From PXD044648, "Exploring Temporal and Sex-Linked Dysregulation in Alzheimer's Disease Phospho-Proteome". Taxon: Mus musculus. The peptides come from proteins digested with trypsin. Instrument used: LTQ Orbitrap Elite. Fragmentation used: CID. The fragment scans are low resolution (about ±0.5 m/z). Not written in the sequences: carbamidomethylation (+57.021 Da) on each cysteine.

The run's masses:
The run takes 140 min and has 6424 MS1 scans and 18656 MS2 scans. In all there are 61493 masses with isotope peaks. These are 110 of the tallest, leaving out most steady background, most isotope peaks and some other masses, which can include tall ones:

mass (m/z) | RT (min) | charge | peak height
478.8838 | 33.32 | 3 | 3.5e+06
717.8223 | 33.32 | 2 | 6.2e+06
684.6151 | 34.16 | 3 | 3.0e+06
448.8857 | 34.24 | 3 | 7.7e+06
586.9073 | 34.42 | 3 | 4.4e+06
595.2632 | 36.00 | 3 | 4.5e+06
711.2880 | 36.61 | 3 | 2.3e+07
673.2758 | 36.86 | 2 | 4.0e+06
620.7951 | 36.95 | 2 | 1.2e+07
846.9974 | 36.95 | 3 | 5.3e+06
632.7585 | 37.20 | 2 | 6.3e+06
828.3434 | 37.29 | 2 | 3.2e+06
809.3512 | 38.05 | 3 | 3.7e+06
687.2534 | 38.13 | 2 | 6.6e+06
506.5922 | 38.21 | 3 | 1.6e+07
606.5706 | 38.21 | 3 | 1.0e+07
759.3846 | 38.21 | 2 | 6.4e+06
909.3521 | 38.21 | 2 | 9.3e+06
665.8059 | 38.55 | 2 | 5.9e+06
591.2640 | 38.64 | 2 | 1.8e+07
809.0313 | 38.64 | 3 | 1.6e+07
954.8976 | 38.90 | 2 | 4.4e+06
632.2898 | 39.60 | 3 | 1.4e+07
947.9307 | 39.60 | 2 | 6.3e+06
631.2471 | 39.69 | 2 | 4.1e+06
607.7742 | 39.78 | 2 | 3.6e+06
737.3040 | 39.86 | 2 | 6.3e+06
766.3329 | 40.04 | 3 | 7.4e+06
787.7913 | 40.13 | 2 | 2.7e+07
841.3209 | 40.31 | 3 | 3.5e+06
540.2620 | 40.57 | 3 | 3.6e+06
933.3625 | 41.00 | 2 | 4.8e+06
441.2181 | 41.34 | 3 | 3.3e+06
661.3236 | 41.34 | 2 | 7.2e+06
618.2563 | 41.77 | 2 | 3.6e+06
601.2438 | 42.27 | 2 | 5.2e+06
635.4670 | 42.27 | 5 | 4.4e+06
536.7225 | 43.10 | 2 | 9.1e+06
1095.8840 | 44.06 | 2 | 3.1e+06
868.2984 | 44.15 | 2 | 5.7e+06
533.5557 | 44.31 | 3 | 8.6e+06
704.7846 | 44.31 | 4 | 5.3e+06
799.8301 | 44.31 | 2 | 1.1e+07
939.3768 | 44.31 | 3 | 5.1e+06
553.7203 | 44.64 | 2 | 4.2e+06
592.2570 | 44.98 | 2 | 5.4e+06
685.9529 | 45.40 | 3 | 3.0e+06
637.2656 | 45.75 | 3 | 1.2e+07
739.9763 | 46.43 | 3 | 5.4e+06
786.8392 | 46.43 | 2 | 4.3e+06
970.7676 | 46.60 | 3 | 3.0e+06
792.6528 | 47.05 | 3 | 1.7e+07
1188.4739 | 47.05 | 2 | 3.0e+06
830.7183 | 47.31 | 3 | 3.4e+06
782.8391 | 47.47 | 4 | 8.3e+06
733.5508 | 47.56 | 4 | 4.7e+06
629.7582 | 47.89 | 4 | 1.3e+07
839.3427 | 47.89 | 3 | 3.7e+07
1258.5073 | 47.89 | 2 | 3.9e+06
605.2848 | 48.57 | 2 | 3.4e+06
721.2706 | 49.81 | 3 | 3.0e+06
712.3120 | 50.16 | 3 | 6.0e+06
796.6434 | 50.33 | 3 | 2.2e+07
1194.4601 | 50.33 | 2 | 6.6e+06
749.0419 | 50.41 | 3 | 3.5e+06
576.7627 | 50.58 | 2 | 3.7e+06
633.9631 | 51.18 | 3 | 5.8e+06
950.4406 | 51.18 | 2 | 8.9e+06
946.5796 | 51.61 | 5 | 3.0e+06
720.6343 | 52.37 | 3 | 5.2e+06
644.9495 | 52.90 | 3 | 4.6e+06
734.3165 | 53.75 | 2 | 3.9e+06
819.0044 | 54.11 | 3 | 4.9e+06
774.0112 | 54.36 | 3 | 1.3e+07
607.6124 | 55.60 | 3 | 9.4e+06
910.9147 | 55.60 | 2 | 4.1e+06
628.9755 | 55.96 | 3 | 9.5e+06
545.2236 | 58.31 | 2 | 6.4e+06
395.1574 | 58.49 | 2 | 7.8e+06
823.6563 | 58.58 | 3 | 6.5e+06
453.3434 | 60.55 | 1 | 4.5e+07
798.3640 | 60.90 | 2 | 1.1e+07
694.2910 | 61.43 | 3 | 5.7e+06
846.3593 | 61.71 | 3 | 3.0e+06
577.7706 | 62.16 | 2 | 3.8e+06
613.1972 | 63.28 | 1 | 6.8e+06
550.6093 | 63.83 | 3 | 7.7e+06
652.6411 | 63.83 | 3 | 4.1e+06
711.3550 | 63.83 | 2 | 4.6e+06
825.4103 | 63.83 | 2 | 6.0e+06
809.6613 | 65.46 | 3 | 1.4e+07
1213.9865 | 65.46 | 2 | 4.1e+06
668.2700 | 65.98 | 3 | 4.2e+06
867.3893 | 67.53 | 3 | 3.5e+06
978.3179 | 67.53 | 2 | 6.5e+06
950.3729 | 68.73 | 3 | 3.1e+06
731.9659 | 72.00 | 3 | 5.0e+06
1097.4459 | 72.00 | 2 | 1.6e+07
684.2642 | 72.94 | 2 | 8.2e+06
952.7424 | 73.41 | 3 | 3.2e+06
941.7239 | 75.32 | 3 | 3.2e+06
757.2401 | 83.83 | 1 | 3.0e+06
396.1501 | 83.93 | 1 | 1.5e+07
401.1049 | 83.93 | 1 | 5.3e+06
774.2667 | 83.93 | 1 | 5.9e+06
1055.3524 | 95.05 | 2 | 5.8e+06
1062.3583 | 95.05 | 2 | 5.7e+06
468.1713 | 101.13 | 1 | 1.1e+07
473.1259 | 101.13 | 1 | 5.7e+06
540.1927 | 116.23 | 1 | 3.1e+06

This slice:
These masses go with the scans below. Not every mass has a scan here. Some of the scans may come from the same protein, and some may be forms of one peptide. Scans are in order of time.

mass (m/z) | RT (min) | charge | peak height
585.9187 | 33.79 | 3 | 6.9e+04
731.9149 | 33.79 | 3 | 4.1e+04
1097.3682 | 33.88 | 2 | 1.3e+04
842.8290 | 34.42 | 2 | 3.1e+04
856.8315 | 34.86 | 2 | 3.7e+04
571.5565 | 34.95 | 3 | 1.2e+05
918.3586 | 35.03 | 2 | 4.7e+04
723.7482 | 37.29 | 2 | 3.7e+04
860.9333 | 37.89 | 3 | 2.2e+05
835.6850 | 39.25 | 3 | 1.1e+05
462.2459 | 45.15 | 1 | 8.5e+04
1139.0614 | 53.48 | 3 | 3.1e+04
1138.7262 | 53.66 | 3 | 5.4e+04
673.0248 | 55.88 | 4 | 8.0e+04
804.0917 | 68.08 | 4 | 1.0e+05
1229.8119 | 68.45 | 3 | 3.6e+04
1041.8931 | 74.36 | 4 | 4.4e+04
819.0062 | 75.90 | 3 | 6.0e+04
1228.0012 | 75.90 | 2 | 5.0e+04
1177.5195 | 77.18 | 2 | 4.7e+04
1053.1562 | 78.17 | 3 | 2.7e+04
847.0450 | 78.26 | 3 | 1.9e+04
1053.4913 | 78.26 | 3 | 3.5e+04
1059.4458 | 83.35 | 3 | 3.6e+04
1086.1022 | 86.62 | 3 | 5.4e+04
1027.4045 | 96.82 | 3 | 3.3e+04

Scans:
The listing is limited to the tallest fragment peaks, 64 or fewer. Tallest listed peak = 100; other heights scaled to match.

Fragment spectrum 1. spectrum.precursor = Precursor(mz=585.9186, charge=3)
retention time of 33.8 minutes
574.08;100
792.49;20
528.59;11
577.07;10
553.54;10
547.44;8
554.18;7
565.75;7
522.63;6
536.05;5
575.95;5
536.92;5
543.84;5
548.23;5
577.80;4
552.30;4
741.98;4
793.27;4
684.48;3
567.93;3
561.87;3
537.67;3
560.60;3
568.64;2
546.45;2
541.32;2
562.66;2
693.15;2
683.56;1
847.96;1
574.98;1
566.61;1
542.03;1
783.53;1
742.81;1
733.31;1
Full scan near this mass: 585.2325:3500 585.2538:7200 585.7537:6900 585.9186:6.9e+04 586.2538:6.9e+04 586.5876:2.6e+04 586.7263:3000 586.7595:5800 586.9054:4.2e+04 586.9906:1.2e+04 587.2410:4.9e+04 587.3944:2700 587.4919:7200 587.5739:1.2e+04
Annotated peaks: 543.84 = y11++; 741.98 = y14++; 792.49 = y15++; 528.59 = y15+++; 553.54 = parent-H3PO4+++
Peptide: ATTDNS(+79.97)PSSKAEDGPAK - 0.80; else another sequence or form - 0.20

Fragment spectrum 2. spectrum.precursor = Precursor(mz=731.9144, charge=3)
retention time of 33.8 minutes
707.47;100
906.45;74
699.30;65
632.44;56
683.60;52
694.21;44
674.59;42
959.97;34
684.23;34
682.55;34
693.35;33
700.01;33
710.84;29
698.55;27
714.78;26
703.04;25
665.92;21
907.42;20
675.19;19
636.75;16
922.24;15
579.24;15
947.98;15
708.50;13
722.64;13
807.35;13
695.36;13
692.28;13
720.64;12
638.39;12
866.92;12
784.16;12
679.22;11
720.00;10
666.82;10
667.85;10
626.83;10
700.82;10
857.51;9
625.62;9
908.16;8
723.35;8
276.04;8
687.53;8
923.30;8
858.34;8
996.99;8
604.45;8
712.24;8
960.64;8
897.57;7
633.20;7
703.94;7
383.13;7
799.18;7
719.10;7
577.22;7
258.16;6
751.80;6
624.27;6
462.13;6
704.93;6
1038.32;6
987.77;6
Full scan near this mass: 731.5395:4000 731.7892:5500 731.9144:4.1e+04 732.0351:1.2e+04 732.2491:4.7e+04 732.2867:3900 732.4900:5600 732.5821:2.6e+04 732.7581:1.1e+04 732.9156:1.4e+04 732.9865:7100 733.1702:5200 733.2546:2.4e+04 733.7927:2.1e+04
Annotated peaks: 276.04 = y2+; 577.22 = y5+; 692.28 = y6+; 807.35 = y7+; 922.24 = y8+; 698.55 = y12++; 784.16 = y14++; 906.45 = y16++; 996.99 = y17++; 383.13 = b3+; 684.23 = b6+; 799.18 = b7+; 579.24 = b10++; 636.75 = b11++; 694.21 = b12++; 751.80 = b13++; 866.92 = b15++; 959.97 = b17++; 258.16 = y2-H2O+; 675.19 = y6-NH3+; 947.98 = y17-H3PO4++; 703.04 = b13-H3PO4++ or y18+++; 699.30 = parent-H3PO4+++; 923.30 = y8+ M+1
Peptide: SNT(+79.97)PM(+15.99)GDKDDDDDDDADEK - 0.90; else S(+79.97)NTPM(+15.99)GDKDDDDDDDADEK - 0.10

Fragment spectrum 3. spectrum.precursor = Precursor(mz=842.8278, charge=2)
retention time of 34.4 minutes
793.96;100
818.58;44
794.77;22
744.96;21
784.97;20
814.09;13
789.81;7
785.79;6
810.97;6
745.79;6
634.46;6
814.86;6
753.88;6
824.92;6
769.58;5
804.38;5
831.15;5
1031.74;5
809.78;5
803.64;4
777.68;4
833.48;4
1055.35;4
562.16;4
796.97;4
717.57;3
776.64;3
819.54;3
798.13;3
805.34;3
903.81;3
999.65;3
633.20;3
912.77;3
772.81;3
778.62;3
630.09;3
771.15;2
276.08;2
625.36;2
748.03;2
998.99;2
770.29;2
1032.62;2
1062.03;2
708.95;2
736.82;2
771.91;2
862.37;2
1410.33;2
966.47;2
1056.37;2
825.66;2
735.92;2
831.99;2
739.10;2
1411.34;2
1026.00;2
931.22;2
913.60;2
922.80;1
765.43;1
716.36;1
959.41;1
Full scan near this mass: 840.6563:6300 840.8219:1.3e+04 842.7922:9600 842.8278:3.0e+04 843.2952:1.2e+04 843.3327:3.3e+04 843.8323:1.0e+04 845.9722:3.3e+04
Annotated peaks: 1055.35 = y9+; 634.46 = y11++; 630.09 = b5+; 717.57 = b7-H3PO4+; 793.96 = parent-H3PO4++; 1056.37 = y9+ M+1
Peptide: S(+79.97)YSPDGKES(+79.97)PSDKK - 0.30; else SYS(+79.97)PDGKES(+79.97)PSDKK - 0.30; else SYS(+79.97)PDGKESPS(+79.97)DKK - 0.15; else S(+79.97)YSPDGKESPS(+79.97)DKK - 0.15; else another sequence or form - 0.10

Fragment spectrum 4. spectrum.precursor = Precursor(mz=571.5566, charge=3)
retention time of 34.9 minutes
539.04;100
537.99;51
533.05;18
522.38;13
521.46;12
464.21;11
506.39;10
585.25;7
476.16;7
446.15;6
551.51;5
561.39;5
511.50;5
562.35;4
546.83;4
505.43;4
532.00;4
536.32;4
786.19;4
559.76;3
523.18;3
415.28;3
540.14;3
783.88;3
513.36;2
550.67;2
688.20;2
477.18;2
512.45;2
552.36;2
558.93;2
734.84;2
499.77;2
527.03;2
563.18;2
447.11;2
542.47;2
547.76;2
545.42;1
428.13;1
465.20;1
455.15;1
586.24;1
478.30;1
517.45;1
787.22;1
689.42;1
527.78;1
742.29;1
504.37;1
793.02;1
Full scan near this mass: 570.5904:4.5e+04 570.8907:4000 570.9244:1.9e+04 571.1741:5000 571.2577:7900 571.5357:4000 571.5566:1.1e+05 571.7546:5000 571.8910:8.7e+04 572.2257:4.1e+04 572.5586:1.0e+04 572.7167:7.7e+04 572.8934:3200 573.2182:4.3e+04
Annotated peaks: 446.15 = y4+; 786.19 = b6+; 783.88 = b13++; 415.28 = y8-H3PO4++; 476.16 = b4-H3PO4+; 585.25 = b10-H3PO4++; 464.21 = y8++ or y12+++; 521.46 = y10-H3PO4++ or y9++; 539.04 = parent-H3PO4+++; 447.11 = y4+ M+1; 477.18 = b4-H3PO4+ M+1; 787.22 = b6+ M+1
Peptide: RS(+79.97)YSPDGKES(+79.97)PSDK - 0.50; else RSYS(+79.97)PDGKES(+79.97)PSDK - 0.45

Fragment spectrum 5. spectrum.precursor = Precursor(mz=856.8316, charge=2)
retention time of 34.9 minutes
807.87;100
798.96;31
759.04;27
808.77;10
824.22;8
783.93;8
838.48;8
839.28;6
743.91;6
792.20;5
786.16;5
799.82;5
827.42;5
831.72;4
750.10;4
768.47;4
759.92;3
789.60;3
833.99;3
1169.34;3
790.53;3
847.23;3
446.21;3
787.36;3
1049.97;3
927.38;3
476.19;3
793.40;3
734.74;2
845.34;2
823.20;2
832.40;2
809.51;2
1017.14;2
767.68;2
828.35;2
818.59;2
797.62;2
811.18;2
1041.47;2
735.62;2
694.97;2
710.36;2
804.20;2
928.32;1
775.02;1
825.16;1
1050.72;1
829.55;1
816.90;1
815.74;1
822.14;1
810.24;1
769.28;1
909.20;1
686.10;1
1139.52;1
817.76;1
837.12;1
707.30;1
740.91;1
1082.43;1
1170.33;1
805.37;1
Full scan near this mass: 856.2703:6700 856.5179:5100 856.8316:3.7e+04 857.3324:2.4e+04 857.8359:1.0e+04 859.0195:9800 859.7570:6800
Annotated peaks: 446.21 = y4+; 927.38 = y8+; 786.16 = b6+; 1041.47 = y10-H3PO4+; 476.19 = b4-H3PO4+; 1169.34 = b10-H3PO4+; 807.87 = parent-H3PO4++; 928.32 = y8+ M+1; 1170.33 = b10-H3PO4+ M+1
Peptide: RSYS(+79.97)PDGKES(+79.97)PSDK - 0.70; else RS(+79.97)YSPDGKES(+79.97)PSDK - 0.15; else another sequence or form - 0.15

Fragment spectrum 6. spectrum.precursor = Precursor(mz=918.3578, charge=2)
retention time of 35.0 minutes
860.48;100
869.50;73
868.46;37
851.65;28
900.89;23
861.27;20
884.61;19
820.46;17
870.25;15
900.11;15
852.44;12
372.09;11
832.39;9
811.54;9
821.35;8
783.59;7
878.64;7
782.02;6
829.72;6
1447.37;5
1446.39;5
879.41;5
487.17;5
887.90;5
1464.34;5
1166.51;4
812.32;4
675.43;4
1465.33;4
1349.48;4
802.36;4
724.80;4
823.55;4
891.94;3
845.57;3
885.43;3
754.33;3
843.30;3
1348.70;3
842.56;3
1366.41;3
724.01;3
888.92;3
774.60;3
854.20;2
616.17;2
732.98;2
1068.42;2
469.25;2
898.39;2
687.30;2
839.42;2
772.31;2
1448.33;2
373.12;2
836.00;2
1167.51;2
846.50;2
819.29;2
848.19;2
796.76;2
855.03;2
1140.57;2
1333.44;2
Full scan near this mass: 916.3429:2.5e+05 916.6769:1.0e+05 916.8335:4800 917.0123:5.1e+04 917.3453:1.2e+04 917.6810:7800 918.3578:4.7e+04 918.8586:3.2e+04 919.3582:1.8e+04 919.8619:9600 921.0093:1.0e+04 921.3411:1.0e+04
Annotated peaks: 372.09 = y4+; 487.17 = y5+; 616.17 = y6+; 687.30 = y7+; 1166.51 = y11+; 832.39 = y15++; 854.20 = b8+; 1068.42 = y11-H3PO4+; 1366.41 = b13-H3PO4+; 1446.39 = b13-H2O+; 869.50 = parent-H3PO4++; 373.12 = y4+ M+1; 855.03 = b8+ M+1; 1167.51 = y11+ M+1
Peptide: ATTDNS(+79.97)PSS(+79.97)KAEDGPAK - 0.70; else ATTDNS(+79.97)PS(+79.97)SKAEDGPAK - 0.30

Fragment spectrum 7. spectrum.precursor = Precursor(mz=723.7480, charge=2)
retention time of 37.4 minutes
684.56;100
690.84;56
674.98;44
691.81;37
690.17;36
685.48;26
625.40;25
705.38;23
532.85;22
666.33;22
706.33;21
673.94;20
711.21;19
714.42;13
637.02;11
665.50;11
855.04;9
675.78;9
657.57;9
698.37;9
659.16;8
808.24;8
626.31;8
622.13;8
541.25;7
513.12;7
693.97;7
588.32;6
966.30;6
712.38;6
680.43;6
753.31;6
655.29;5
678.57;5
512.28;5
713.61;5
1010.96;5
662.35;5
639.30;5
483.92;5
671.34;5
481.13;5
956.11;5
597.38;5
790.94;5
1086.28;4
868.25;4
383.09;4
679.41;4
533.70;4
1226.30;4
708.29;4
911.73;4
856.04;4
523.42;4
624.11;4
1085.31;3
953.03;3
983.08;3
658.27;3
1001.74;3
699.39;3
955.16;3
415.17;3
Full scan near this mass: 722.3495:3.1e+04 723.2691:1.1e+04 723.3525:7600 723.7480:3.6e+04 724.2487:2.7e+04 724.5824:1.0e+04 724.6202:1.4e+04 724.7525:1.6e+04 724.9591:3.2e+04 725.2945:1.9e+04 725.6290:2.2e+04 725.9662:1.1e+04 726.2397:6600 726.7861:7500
Annotated peaks: 808.24 = y7+; 481.13 = b4+; 639.30 = b6+; 753.31 = b7+; 868.25 = b8+; 1226.30 = b11+; 383.09 = b4-H3PO4+; 541.25 = b6-H3PO4+; 655.29 = b7-H3PO4+; 674.98 = parent-H3PO4++
Peptide: LAS(+79.97)ESANDDNEDS - 0.60; else LASES(+79.97)ANDDNEDS - 0.30

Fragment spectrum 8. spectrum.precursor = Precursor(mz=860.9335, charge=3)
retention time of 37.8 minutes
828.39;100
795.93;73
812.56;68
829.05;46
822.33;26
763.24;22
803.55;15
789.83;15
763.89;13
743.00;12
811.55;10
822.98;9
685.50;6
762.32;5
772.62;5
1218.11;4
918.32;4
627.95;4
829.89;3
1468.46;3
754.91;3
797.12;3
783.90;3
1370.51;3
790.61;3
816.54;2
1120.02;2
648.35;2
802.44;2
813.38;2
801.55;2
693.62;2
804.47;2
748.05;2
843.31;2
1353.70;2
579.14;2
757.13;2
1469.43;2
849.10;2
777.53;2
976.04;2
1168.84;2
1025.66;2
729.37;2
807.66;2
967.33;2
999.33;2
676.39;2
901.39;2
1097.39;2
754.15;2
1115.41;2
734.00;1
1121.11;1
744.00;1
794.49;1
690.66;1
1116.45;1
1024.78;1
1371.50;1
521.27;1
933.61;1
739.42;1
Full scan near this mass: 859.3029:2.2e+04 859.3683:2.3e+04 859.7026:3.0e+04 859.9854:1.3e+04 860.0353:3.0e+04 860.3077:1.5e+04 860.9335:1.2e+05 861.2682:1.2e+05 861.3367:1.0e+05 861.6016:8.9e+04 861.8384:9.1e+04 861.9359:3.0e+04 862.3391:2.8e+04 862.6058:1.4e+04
Annotated peaks: 648.35 = y5+; 763.24 = y6+; 627.95 = b10++; 685.50 = b11++; 743.00 = b12++; 1218.11 = b19++; 812.56 = b19+++; 579.14 = b10-H3PO4++; 693.62 = b12-H3PO4++; 828.39 = parent-H3PO4+++
Peptide: GFEEEHKDS(+79.97)DDDS(+79.97)S(+79.97)DDEQEK - 0.90

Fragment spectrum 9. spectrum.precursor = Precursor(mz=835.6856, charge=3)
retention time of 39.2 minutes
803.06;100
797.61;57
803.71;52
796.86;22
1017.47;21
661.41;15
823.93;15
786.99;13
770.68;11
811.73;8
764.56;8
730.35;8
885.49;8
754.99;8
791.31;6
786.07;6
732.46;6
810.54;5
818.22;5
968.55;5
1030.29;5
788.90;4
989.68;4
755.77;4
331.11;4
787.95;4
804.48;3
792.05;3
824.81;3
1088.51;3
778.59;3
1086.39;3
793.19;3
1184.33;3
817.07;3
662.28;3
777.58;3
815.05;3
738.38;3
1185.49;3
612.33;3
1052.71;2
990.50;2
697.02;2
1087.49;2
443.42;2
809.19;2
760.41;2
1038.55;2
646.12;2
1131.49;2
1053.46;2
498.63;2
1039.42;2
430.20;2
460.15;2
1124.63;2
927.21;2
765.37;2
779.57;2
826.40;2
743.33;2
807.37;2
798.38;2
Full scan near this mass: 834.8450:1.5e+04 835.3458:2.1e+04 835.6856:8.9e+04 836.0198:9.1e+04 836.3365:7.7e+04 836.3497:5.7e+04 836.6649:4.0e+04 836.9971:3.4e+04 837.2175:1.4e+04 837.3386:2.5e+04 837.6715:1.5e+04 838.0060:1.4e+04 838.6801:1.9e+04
Annotated peaks: 885.49 = y8+; 661.41 = y12++; 697.02 = y13++; 732.46 = y14++; 1038.55 = y20++; 1184.33 = b12+; 989.68 = y20-H3PO4++; 1086.39 = b12-H3PO4+; 810.54 = b17-H3PO4++; 786.99 = b23+++ or y23-H2O+++; 803.06 = parent-H3PO4+++; 1185.49 = b12+ M+1
Peptide: KEGDGS(+79.97)ATTDAAPATS(+79.97)PKAEEPSK - 0.75; else KEGDGSAT(+79.97)TDAAPATS(+79.97)PKAEEPSK - 0.10

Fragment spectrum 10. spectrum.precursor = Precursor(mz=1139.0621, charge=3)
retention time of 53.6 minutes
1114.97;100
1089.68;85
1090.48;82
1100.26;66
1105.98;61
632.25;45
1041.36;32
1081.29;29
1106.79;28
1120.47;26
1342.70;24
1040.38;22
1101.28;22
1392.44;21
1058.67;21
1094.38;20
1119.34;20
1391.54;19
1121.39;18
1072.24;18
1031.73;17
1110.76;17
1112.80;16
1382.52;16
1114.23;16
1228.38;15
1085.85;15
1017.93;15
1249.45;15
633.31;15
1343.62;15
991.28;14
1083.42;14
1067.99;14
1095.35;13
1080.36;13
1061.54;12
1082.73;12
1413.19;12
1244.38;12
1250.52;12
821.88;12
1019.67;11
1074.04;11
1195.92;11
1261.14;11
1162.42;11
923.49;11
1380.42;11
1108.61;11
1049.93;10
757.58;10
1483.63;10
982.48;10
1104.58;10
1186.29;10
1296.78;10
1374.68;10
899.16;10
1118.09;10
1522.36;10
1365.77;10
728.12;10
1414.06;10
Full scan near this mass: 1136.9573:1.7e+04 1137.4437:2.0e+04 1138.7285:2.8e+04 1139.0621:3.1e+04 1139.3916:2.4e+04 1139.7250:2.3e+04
Annotated peaks: 632.25 = y6+; 1119.34 = y11+; 1049.93 = y18++; 1228.38 = y21++; 1186.29 = b11+; 1083.42 = b18++; 1483.63 = b26++; 1374.68 = y25-H3PO4++; 1249.45 = b22-H3PO4++; 1342.70 = b24-H3PO4++; 1105.98 = parent-H3PO4+++; 633.31 = y6+ M+1
Peptide: AMDYSSSSEEVES(+79.97)S(+79.97)EEEEEEGDGEPSEGSR with an M+2 precursor - 0.50; else another sequence or form - 0.50

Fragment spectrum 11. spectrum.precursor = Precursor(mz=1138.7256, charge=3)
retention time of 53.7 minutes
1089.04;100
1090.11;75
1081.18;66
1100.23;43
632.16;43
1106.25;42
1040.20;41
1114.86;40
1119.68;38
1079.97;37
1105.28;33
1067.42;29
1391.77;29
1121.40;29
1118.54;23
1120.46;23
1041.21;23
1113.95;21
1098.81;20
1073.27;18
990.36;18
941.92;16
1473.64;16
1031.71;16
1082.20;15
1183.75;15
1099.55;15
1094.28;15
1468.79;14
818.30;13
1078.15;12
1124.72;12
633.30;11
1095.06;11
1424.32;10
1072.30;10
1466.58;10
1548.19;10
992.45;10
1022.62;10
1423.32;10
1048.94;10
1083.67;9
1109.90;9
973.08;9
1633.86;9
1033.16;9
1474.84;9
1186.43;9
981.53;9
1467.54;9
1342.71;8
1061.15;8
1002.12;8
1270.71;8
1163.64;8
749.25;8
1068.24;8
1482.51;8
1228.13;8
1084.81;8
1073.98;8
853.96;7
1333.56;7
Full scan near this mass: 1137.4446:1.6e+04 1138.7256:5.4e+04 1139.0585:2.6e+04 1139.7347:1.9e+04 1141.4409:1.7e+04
Annotated peaks: 632.16 = y6+; 990.36 = y10+; 1119.68 = y11+; 1228.13 = y21++; 1423.32 = y25++; 1186.43 = b11+; 1482.51 = b13+; 1083.67 = b18++; 1391.77 = b24++; 1548.19 = b27++; 1098.81 = b19-H3PO4++; 1342.71 = b24-H3PO4++; 818.30 = y8+ or y15++; 1163.64 = b20-H3PO4++ or y20++; 633.30 = y6+ M+1
Peptide: AMDYSSSSEEVES(+79.97)S(+79.97)EEEEEEGDGEPSEGSR with an M+1 precursor - 0.30; else AMDYSS(+79.97)S(+79.97)SEEVESSEEEEEEGDGEPSEGSR with an M+1 precursor - 0.05; else AMDYS(+79.97)SS(+79.97)SEEVESSEEEEEEGDGEPSEGSR with an M+1 precursor - 0.05; else AMDYS(+79.97)S(+79.97)SSEEVESSEEEEEEGDGEPSEGSR with an M+1 precursor - 0.05; else another sequence or form - 0.55

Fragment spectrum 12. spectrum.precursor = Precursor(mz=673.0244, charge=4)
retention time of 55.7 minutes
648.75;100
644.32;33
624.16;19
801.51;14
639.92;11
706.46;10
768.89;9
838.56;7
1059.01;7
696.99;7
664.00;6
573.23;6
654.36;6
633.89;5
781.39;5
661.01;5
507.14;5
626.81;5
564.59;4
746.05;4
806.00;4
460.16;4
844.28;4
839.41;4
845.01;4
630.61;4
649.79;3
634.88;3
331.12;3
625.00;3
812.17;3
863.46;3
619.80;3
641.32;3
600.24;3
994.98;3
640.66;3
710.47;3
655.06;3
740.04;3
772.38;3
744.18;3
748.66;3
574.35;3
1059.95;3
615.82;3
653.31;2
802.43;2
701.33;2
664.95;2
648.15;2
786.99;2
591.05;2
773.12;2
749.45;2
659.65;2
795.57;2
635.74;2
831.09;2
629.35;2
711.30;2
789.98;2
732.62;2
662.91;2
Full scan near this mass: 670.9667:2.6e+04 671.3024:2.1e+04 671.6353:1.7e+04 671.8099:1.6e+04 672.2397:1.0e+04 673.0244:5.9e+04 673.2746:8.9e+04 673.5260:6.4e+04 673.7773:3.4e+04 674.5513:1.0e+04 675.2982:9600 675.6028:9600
Annotated peaks: 331.12 = y3+; 460.16 = y4+; 573.23 = y5+; 701.33 = y6+; 801.51 = y21+++; 706.46 = b19+++; 789.98 = y15-H3PO4++; 768.89 = y21-H3PO4+++ or b7+; 648.75 = parent-H3PO4++++; 574.35 = y5+ M+1
Peptide: TGES(+79.97)ARSEDDAAS(+79.97)GEHDIQIEGVR - 0.35; else TGESARS(+79.97)EDDAAS(+79.97)GEHDIQIEGVR - 0.35; else T(+79.97)GESARSEDDAAS(+79.97)GEHDIQIEGVR - 0.25

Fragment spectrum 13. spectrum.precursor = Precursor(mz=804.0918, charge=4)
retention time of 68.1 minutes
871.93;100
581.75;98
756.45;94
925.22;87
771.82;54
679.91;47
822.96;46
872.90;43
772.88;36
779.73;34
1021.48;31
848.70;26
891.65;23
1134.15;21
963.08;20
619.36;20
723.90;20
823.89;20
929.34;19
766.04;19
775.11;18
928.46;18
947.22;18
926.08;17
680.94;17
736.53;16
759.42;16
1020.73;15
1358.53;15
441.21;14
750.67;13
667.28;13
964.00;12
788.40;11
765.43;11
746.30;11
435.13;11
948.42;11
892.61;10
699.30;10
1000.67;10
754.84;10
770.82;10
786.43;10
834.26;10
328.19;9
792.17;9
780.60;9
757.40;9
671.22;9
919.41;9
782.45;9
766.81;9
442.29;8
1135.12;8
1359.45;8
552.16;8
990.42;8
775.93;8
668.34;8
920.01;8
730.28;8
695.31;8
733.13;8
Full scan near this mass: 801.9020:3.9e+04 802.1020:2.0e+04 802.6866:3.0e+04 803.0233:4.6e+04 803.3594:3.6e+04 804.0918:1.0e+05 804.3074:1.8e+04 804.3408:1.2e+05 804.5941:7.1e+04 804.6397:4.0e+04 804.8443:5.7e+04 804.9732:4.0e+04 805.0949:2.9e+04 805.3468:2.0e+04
Annotated peaks: 779.73 = y12++; 822.96 = y13++; 871.93 = y14++; 581.75 = y14+++; 928.46 = y15++; 619.36 = y15+++; 1134.15 = y19++; 756.45 = y19+++; 891.65 = y22+++; 925.22 = y23+++; 1000.67 = y25+++; 328.19 = b3+; 441.21 = b4+; 671.22 = b6+; 1358.53 = b12+; 679.91 = b12++; 736.53 = b13++; 782.45 = b7-H2O+; 929.34 = b8-H2O+; 1359.45 = b12+ M+1
Peptide: VDIITEEM(+15.99)PENALPSDEDDKDPNDPY(+79.97)R - 0.70; else VDIITEEM(+15.99)PENALPS(+79.97)DEDDKDPNDPYR - 0.25

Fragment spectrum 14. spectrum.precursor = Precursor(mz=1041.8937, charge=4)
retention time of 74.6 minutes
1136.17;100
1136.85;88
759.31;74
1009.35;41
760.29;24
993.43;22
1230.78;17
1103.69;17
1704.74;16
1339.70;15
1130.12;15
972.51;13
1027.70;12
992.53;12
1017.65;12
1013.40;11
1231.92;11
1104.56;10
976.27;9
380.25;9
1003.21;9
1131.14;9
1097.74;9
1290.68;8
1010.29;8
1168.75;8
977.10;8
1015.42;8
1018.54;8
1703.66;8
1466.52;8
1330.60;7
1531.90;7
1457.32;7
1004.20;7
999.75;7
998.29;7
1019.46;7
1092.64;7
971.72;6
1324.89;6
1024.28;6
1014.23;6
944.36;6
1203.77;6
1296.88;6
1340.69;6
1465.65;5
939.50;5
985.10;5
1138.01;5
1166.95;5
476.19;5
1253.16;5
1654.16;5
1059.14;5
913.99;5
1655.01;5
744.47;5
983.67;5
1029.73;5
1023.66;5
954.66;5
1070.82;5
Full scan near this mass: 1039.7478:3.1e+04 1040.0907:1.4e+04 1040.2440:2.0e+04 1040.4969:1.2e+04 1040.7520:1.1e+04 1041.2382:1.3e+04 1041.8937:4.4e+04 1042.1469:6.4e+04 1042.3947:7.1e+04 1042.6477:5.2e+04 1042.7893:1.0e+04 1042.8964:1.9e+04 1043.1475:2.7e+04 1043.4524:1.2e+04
Annotated peaks: 476.19 = y4+; 759.31 = y7+; 380.25 = y7++; 972.51 = y9+; 1103.69 = y10+; 744.47 = y14++; 944.36 = b7+; 1339.70 = b22++; 1654.16 = b28++; 1253.16 = y23-H2O++; 1013.40 = b8-H2O+; 1290.68 = b22-H3PO4++; 1330.60 = b22-H2O++; 1017.65 = parent-H3PO4++++; 760.29 = y7+ M+1; 1014.23 = b8-H2O+ M+1; 1104.56 = y10+ M+1
Peptide: EETEYEYSGS(+79.97)EEEDDS(+79.97)HGEEGEPSSIMNVPGESTLR - 0.10; else EETEYEYS(+79.97)GS(+79.97)EEEDDSHGEEGEPSSIMNVPGESTLR - 0.05; else EETEYEYS(+79.97)GSEEEDDS(+79.97)HGEEGEPSSIMNVPGESTLR - 0.05; else EETEYEYSGSEEEDDS(+79.97)HGEEGEPS(+79.97)SIMNVPGESTLR - 0.05; else another sequence or form - 0.75

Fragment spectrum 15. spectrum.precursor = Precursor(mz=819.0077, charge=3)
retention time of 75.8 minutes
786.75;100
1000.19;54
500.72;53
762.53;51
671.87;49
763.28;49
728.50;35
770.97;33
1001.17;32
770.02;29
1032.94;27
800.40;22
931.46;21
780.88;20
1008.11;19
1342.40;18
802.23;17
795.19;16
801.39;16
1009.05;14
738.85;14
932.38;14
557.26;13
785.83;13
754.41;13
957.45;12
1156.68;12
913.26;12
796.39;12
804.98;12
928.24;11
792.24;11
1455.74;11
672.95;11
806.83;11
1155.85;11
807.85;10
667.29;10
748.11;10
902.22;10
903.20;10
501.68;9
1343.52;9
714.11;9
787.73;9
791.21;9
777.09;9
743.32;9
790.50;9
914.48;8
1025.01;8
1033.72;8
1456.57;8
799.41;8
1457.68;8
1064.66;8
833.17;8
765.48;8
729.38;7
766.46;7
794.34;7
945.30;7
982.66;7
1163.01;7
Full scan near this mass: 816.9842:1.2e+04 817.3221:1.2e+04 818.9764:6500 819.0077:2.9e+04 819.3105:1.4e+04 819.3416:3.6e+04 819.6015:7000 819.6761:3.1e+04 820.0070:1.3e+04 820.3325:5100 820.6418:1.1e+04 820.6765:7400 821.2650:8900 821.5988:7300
Annotated peaks: 1000.19 = y8+; 500.72 = y8++; 557.26 = y9++; 762.53 = y13++; 957.45 = y16++; 1008.11 = y17++; 1064.66 = y18++; 800.40 = b7+; 931.46 = b8+; 1342.40 = b12+; 671.87 = b12++; 1455.74 = b13+; 728.50 = b13++; 777.09 = b14++; 982.66 = b17++; 902.22 = y8-H3PO4+; 714.11 = y12++ or y13-H3PO4++; 786.75 = parent-H3PO4+++; 932.38 = b8+ M+1; 1001.17 = y8+ M+1; 1343.52 = b12+ M+1; 1456.57 = b13+ M+1
Peptide: VDIITEEMPENALPS(+79.97)DEDDKD - 0.90

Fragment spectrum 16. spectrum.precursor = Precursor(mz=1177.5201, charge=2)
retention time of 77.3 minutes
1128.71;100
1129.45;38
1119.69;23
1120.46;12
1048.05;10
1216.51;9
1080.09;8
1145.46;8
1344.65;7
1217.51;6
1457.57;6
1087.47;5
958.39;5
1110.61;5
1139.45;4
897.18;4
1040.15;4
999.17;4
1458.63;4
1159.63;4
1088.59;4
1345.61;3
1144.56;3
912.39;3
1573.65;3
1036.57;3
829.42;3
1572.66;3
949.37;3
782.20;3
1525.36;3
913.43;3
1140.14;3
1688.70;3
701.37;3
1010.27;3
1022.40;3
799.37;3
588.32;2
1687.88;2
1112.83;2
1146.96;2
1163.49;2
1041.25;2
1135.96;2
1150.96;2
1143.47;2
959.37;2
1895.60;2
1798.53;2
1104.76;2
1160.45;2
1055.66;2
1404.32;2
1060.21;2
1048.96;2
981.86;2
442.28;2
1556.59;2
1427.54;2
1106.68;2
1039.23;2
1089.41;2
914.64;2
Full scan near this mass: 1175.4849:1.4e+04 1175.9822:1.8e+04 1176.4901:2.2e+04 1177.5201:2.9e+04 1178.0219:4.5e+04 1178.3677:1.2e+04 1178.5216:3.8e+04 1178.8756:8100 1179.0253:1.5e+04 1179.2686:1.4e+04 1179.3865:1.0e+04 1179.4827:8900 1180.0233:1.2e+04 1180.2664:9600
Annotated peaks: 588.32 = y5+; 701.37 = y6+; 829.42 = y7+; 958.39 = y8+; 1087.47 = y9+; 1216.51 = y10+; 1344.65 = y11+; 1457.57 = y12+; 1572.66 = y13+; 782.20 = b7+; 897.18 = b8+; 1010.27 = b9+; 1525.36 = b13+; 1895.60 = b16+; 799.37 = b8-H3PO4+; 912.39 = b9-H3PO4+; 1427.54 = b13-H3PO4+; 1128.71 = parent-H3PO4++; 959.37 = y8+ M+1; 1088.59 = y9+ M+1; 1217.51 = y10+ M+1; 1345.61 = y11+ M+1; 1458.63 = y12+ M+1; 1573.65 = y13+ M+1
Peptide: S(+79.97)PVSSEDDLQEEEQLEQAIK - 0.50; else SPVS(+79.97)SEDDLQEEEQLEQAIK - 0.30; else SPVSS(+79.97)EDDLQEEEQLEQAIK - 0.20

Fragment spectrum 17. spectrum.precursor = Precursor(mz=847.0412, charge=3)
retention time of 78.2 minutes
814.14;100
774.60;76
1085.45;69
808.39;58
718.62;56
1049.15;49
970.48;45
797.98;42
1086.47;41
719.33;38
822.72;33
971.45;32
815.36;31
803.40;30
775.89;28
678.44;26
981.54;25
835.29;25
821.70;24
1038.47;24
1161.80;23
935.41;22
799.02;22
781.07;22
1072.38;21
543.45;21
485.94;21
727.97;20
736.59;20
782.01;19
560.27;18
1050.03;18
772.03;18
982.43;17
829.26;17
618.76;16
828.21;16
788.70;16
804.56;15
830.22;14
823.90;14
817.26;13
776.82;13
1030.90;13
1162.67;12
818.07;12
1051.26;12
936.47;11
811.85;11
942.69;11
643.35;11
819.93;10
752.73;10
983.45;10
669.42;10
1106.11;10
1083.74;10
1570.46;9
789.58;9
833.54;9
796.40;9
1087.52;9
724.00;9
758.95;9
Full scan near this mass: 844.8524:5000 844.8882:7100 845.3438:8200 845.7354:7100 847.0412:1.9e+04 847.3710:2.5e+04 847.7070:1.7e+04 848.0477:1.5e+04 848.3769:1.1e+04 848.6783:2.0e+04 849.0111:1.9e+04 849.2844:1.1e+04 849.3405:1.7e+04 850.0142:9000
Annotated peaks: 560.27 = y4+; 774.60 = y6+; 970.48 = y8+; 485.94 = y8++; 1085.45 = y9+; 643.35 = y11++; 1038.47 = b9+; 678.44 = b12++; 727.97 = b13++; 618.76 = b11-H2O++; 669.42 = b12-H2O++; 736.59 = b14-H3PO4++; 981.54 = b18-H2O++; 1072.38 = b19++ or y19-H3PO4++; 814.14 = parent-H3PO4+++; 971.45 = y8+ M+1; 1086.47 = y9+ M+1
Peptide: SLPEES(+79.97)GEETDTVDPVTLYSYK - 0.40; else S(+79.97)LPEESGEETDTVDPVTLYSYK - 0.40; else SLPEESGEET(+79.97)DTVDPVTLYSYK - 0.05; else another sequence or form - 0.15

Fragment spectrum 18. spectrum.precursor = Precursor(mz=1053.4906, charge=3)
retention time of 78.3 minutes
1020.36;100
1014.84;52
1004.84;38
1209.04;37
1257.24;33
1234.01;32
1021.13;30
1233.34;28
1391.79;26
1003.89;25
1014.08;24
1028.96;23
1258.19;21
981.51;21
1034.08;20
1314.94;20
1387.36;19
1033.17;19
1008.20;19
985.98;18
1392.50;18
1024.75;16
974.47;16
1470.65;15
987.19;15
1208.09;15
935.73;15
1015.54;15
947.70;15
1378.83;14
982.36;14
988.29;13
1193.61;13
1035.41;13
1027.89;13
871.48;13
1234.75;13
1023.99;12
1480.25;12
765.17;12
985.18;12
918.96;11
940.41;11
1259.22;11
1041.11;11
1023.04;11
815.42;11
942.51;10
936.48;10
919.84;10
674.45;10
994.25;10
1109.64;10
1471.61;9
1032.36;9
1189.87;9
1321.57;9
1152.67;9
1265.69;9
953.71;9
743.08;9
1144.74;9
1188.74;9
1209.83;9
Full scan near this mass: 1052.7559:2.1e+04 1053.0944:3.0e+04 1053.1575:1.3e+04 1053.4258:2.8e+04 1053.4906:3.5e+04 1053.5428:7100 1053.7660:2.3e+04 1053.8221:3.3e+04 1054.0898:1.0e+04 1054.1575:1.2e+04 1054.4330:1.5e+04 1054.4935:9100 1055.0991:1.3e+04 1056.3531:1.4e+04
Annotated peaks: 815.42 = y8+; 871.48 = y16++; 1234.01 = y23++; 1387.36 = y26++; 1188.74 = b12+; 1391.79 = b26++; 674.45 = b7-H2O+; 1020.36 = parent-H3PO4+++
Peptide: TVPSPPISPQALVEGENDEQSS(+79.97)PDQVSAAK with an M+1 precursor - 0.75; else TVPSPPISPQALVEGENDEQS(+79.97)SPDQVSAAK with an M+1 precursor - 0.05; else another sequence or form - 0.20

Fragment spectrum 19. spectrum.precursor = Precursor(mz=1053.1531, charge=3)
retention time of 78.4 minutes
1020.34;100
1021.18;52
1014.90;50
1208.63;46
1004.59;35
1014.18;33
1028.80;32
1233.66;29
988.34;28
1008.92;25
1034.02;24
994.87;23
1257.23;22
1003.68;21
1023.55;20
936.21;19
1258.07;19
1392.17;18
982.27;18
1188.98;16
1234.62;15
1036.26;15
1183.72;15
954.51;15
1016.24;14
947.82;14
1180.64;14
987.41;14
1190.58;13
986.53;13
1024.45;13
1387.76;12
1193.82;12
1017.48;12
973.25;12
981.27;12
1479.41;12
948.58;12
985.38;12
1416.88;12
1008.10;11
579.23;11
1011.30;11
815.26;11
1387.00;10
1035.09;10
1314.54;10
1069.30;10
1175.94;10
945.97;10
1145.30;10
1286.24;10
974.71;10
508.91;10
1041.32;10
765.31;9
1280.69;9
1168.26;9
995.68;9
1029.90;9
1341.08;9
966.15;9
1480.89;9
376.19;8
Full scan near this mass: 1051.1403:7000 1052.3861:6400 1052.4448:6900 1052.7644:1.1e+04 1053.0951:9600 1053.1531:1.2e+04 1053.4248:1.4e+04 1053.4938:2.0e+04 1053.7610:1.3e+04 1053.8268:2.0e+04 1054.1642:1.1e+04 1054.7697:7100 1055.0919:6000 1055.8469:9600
Annotated peaks: 376.19 = y4+; 815.26 = y8+; 982.27 = y9+; 936.21 = y17++; 985.38 = y18++; 1233.66 = y23++; 1479.41 = y28++; 579.23 = b6+; 1004.59 = b10+; 1416.88 = b14+; 981.27 = b19++; 1028.80 = y20-H3PO4++; 986.53 = b10-H2O+; 1036.26 = b20-H2O++; 1020.34 = parent-H3PO4+++
Peptide: TVPSPPISPQALVEGENDEQSS(+79.97)PDQVSAAK - 0.85; else TVPSPPISPQALVEGENDEQS(+79.97)SPDQVSAAK - 0.05

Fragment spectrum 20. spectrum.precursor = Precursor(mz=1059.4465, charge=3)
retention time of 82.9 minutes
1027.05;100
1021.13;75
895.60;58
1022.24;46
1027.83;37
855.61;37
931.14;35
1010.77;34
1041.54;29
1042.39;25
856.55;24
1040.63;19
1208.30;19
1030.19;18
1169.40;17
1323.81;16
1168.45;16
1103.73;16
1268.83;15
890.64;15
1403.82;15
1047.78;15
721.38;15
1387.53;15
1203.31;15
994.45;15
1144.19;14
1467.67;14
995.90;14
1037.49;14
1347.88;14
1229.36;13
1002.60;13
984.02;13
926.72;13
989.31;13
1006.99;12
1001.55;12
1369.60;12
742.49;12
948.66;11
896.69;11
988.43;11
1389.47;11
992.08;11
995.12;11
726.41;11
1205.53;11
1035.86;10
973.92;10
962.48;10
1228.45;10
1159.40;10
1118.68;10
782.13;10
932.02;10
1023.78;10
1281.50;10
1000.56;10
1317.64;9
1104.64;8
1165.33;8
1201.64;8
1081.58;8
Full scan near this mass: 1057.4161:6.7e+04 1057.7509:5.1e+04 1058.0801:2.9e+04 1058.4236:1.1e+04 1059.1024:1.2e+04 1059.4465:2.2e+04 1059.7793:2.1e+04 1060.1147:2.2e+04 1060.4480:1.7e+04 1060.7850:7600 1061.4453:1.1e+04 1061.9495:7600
Annotated peaks: 721.38 = y7+; 895.60 = y17++; 931.14 = y18++; 988.43 = y19++; 1208.30 = y22++; 1387.53 = b12+; 1118.68 = b20++; 1228.45 = b22++; 1001.55 = y11-H3PO4+; 1021.13 = y20-H3PO4++; 1369.60 = b12-H2O+; 1027.05 = parent-H3PO4+++
Peptide: (+42.01)-ASESDTEEFYDAPEDVHLGTGYPVGS(+79.97)PGK - 0.30; else (+42.01)-ASES(+79.97)DTEEFYDAPEDVHLGTGYPVGSPGK - 0.25; else (+42.01)-AS(+79.97)ESDTEEFYDAPEDVHLGTGYPVGSPGK - 0.20; else (+42.01)-ASESDT(+79.97)EEFYDAPEDVHLGTGYPVGSPGK - 0.10

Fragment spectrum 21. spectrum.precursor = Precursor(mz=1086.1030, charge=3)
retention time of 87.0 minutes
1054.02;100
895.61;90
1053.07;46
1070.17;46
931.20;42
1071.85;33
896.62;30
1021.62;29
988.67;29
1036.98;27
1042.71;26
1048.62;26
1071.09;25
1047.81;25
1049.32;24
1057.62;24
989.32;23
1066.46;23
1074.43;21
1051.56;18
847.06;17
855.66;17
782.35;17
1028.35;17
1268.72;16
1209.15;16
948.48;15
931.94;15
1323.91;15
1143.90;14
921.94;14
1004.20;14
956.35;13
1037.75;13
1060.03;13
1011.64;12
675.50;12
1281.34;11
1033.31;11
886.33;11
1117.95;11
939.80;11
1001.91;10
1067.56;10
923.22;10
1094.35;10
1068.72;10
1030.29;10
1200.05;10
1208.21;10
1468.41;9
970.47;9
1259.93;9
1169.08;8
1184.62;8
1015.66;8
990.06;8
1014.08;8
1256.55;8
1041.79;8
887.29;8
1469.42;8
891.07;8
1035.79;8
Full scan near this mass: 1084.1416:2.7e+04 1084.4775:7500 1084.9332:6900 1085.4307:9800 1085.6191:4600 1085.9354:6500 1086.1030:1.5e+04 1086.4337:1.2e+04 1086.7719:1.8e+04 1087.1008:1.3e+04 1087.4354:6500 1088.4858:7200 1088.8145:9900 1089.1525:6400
Annotated peaks: 782.35 = y15++; 895.61 = y17++; 931.20 = y18++; 988.67 = y19++; 1070.17 = y20++; 1143.90 = y21++; 1208.21 = y22++; 1281.34 = b10+; 1268.72 = b22++; 1053.07 = parent-H3PO4+++
Peptide: (+42.01)-ASES(+79.97)DTEEFYDAPEDVHLGTGYPVGS(+79.97)PGK - 0.35; else (+42.01)-AS(+79.97)ESDTEEFYDAPEDVHLGTGYPVGS(+79.97)PGK - 0.30; else (+42.01)-ASESDT(+79.97)EEFYDAPEDVHLGTGYPVGS(+79.97)PGK - 0.10; else (+42.01)-ASES(+79.97)DTEEFYDAPEDVHLGTGY(+79.97)PVGSPGK - 0.05; else another sequence or form - 0.20

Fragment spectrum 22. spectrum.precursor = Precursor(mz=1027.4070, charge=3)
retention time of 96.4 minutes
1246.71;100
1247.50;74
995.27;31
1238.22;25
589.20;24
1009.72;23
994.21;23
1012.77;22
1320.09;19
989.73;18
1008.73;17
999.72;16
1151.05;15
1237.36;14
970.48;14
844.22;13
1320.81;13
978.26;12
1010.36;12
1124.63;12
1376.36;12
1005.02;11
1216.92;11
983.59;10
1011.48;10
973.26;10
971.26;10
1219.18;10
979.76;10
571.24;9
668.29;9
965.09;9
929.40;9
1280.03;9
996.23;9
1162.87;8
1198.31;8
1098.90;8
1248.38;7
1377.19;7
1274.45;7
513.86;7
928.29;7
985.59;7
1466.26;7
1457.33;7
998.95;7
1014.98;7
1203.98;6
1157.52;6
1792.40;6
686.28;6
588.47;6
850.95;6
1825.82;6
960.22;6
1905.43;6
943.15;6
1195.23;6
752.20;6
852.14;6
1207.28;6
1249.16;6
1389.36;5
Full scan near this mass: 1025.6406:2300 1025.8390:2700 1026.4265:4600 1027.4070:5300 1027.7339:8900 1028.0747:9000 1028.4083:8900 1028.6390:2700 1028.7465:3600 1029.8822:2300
Annotated peaks: 571.24 = y4+; 668.29 = y5+; 929.40 = y7+; 513.86 = y8++; 1246.71 = y21++; 1320.09 = y22++; 1376.36 = y23++; 589.20 = b5+; 985.59 = b9+; 970.48 = b17++; 1207.28 = b21++; 928.29 = y8-H3PO4+; 999.72 = y17-H3PO4++
Peptide: AWALFPPSDDYDDTDDDDPFNPQES(+79.97)K - 0.65; else AWALFPPSDDY(+79.97)DDTDDDDPFNPQESK - 0.10; else AWALFPPS(+79.97)DDYDDTDDDDPFNPQESK - 0.05; else another sequence or form - 0.20

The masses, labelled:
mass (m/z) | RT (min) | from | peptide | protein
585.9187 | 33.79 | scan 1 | ATTDNS(+79.97)PSSKAEDGPAK (uncertain) | Gap43, if the peptide is right
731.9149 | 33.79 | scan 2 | SNT(+79.97)PM(+15.99)GDKDDDDDDDADEK (site uncertain) | Ubr4
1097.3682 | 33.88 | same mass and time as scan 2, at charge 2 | SNT(+79.97)PM(+15.99)GDKDDDDDDDADEK (site uncertain) | Ubr4
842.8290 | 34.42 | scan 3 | S(+79.97)YSPDGKES(+79.97)PSDKK (site uncertain) | Matr3
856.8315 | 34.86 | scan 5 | RSYS(+79.97)PDGKES(+79.97)PSDK (site uncertain) | Matr3
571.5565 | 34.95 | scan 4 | RS(+79.97)YSPDGKES(+79.97)PSDK (site uncertain) | Matr3
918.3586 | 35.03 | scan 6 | ATTDNS(+79.97)PSS(+79.97)KAEDGPAK (site uncertain) | Gap43
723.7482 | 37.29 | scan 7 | LAS(+79.97)ESANDDNEDS (site uncertain) | Hdgfl2
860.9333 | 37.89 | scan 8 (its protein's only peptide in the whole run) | GFEEEHKDS(+79.97)DDDS(+79.97)S(+79.97)DDEQEK | Sf3b2 (rests on one peptide)
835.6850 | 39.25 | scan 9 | KEGDGS(+79.97)ATTDAAPATS(+79.97)PKAEEPSK (site uncertain) | Gap43
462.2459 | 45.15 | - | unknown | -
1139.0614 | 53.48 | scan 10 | AMDYSSSSEEVES(+79.97)S(+79.97)EEEEEEGDGEPSEGSR with an M+2 precursor (only a guess) | Mink1, if the peptide is right
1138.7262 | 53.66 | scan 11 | AMDYSSSSEEVES(+79.97)S(+79.97)EEEEEEGDGEPSEGSR with an M+1 precursor (only a guess) | Mink1, if the peptide is right
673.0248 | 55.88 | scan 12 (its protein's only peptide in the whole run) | TGES(+79.97)ARSEDDAAS(+79.97)GEHDIQIEGVR (site uncertain) | Svop (rests on one peptide)
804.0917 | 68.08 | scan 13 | VDIITEEM(+15.99)PENALPSDEDDKDPNDPY(+79.97)R (site uncertain) | Ap3d1
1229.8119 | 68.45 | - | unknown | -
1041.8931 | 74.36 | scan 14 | EETEYEYSGS(+79.97)EEEDDS(+79.97)HGEEGEPSSIMNVPGESTLR (only a guess) | Mink1, if the peptide is right
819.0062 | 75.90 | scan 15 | VDIITEEMPENALPS(+79.97)DEDDKD | Ap3d1
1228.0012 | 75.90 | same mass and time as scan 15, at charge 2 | VDIITEEMPENALPS(+79.97)DEDDKD | Ap3d1
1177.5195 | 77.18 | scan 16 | S(+79.97)PVSSEDDLQEEEQLEQAIK (site uncertain) | Scg2
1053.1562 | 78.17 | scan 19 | TVPSPPISPQALVEGENDEQSS(+79.97)PDQVSAAK (site uncertain) | Ubr4
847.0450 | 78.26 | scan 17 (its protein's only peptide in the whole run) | SLPEES(+79.97)GEETDTVDPVTLYSYK (site uncertain) | Itih2 (rests on one peptide)
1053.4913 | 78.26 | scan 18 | TVPSPPISPQALVEGENDEQSS(+79.97)PDQVSAAK with an M+1 precursor (uncertain) | Ubr4, if the peptide is right
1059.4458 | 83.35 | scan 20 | (+42.01)-ASESDTEEFYDAPEDVHLGTGYPVGS(+79.97)PGK (site uncertain) | Wdr44
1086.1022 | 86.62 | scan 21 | (+42.01)-ASES(+79.97)DTEEFYDAPEDVHLGTGYPVGS(+79.97)PGK (only a guess) | Wdr44, if the peptide is right
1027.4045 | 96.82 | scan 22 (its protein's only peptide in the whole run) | AWALFPPSDDYDDTDDDDPFNPQES(+79.97)K (site uncertain) | Ttyh1 (rests on one peptide)

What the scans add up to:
- Scans 2 and 19: 2 peptides of E3 ubiquitin-protein ligase UBR4 (Ubr4, A2AN08). These scans cover residues 205-234 and 2719-2737 of its 5180 residues. Scan 18 may belong here too.
- Scans 3, 4 and 5: 2 peptides of Matrin-3 (Matr3, Q8K310). These scans cover residues 595-609 of its 846 residues.
- Scans 6 and 9: 2 peptides of Neuromodulin (Gap43, P06837). These scans cover residues 81-104 and 137-153 of its 227 residues. Scan 1 may belong here too.
- Scans 13 and 15: 2 peptides of AP-3 complex subunit delta-1 (Ap3d1, O54774). These scans cover residues 770-796 of its 1199 residues.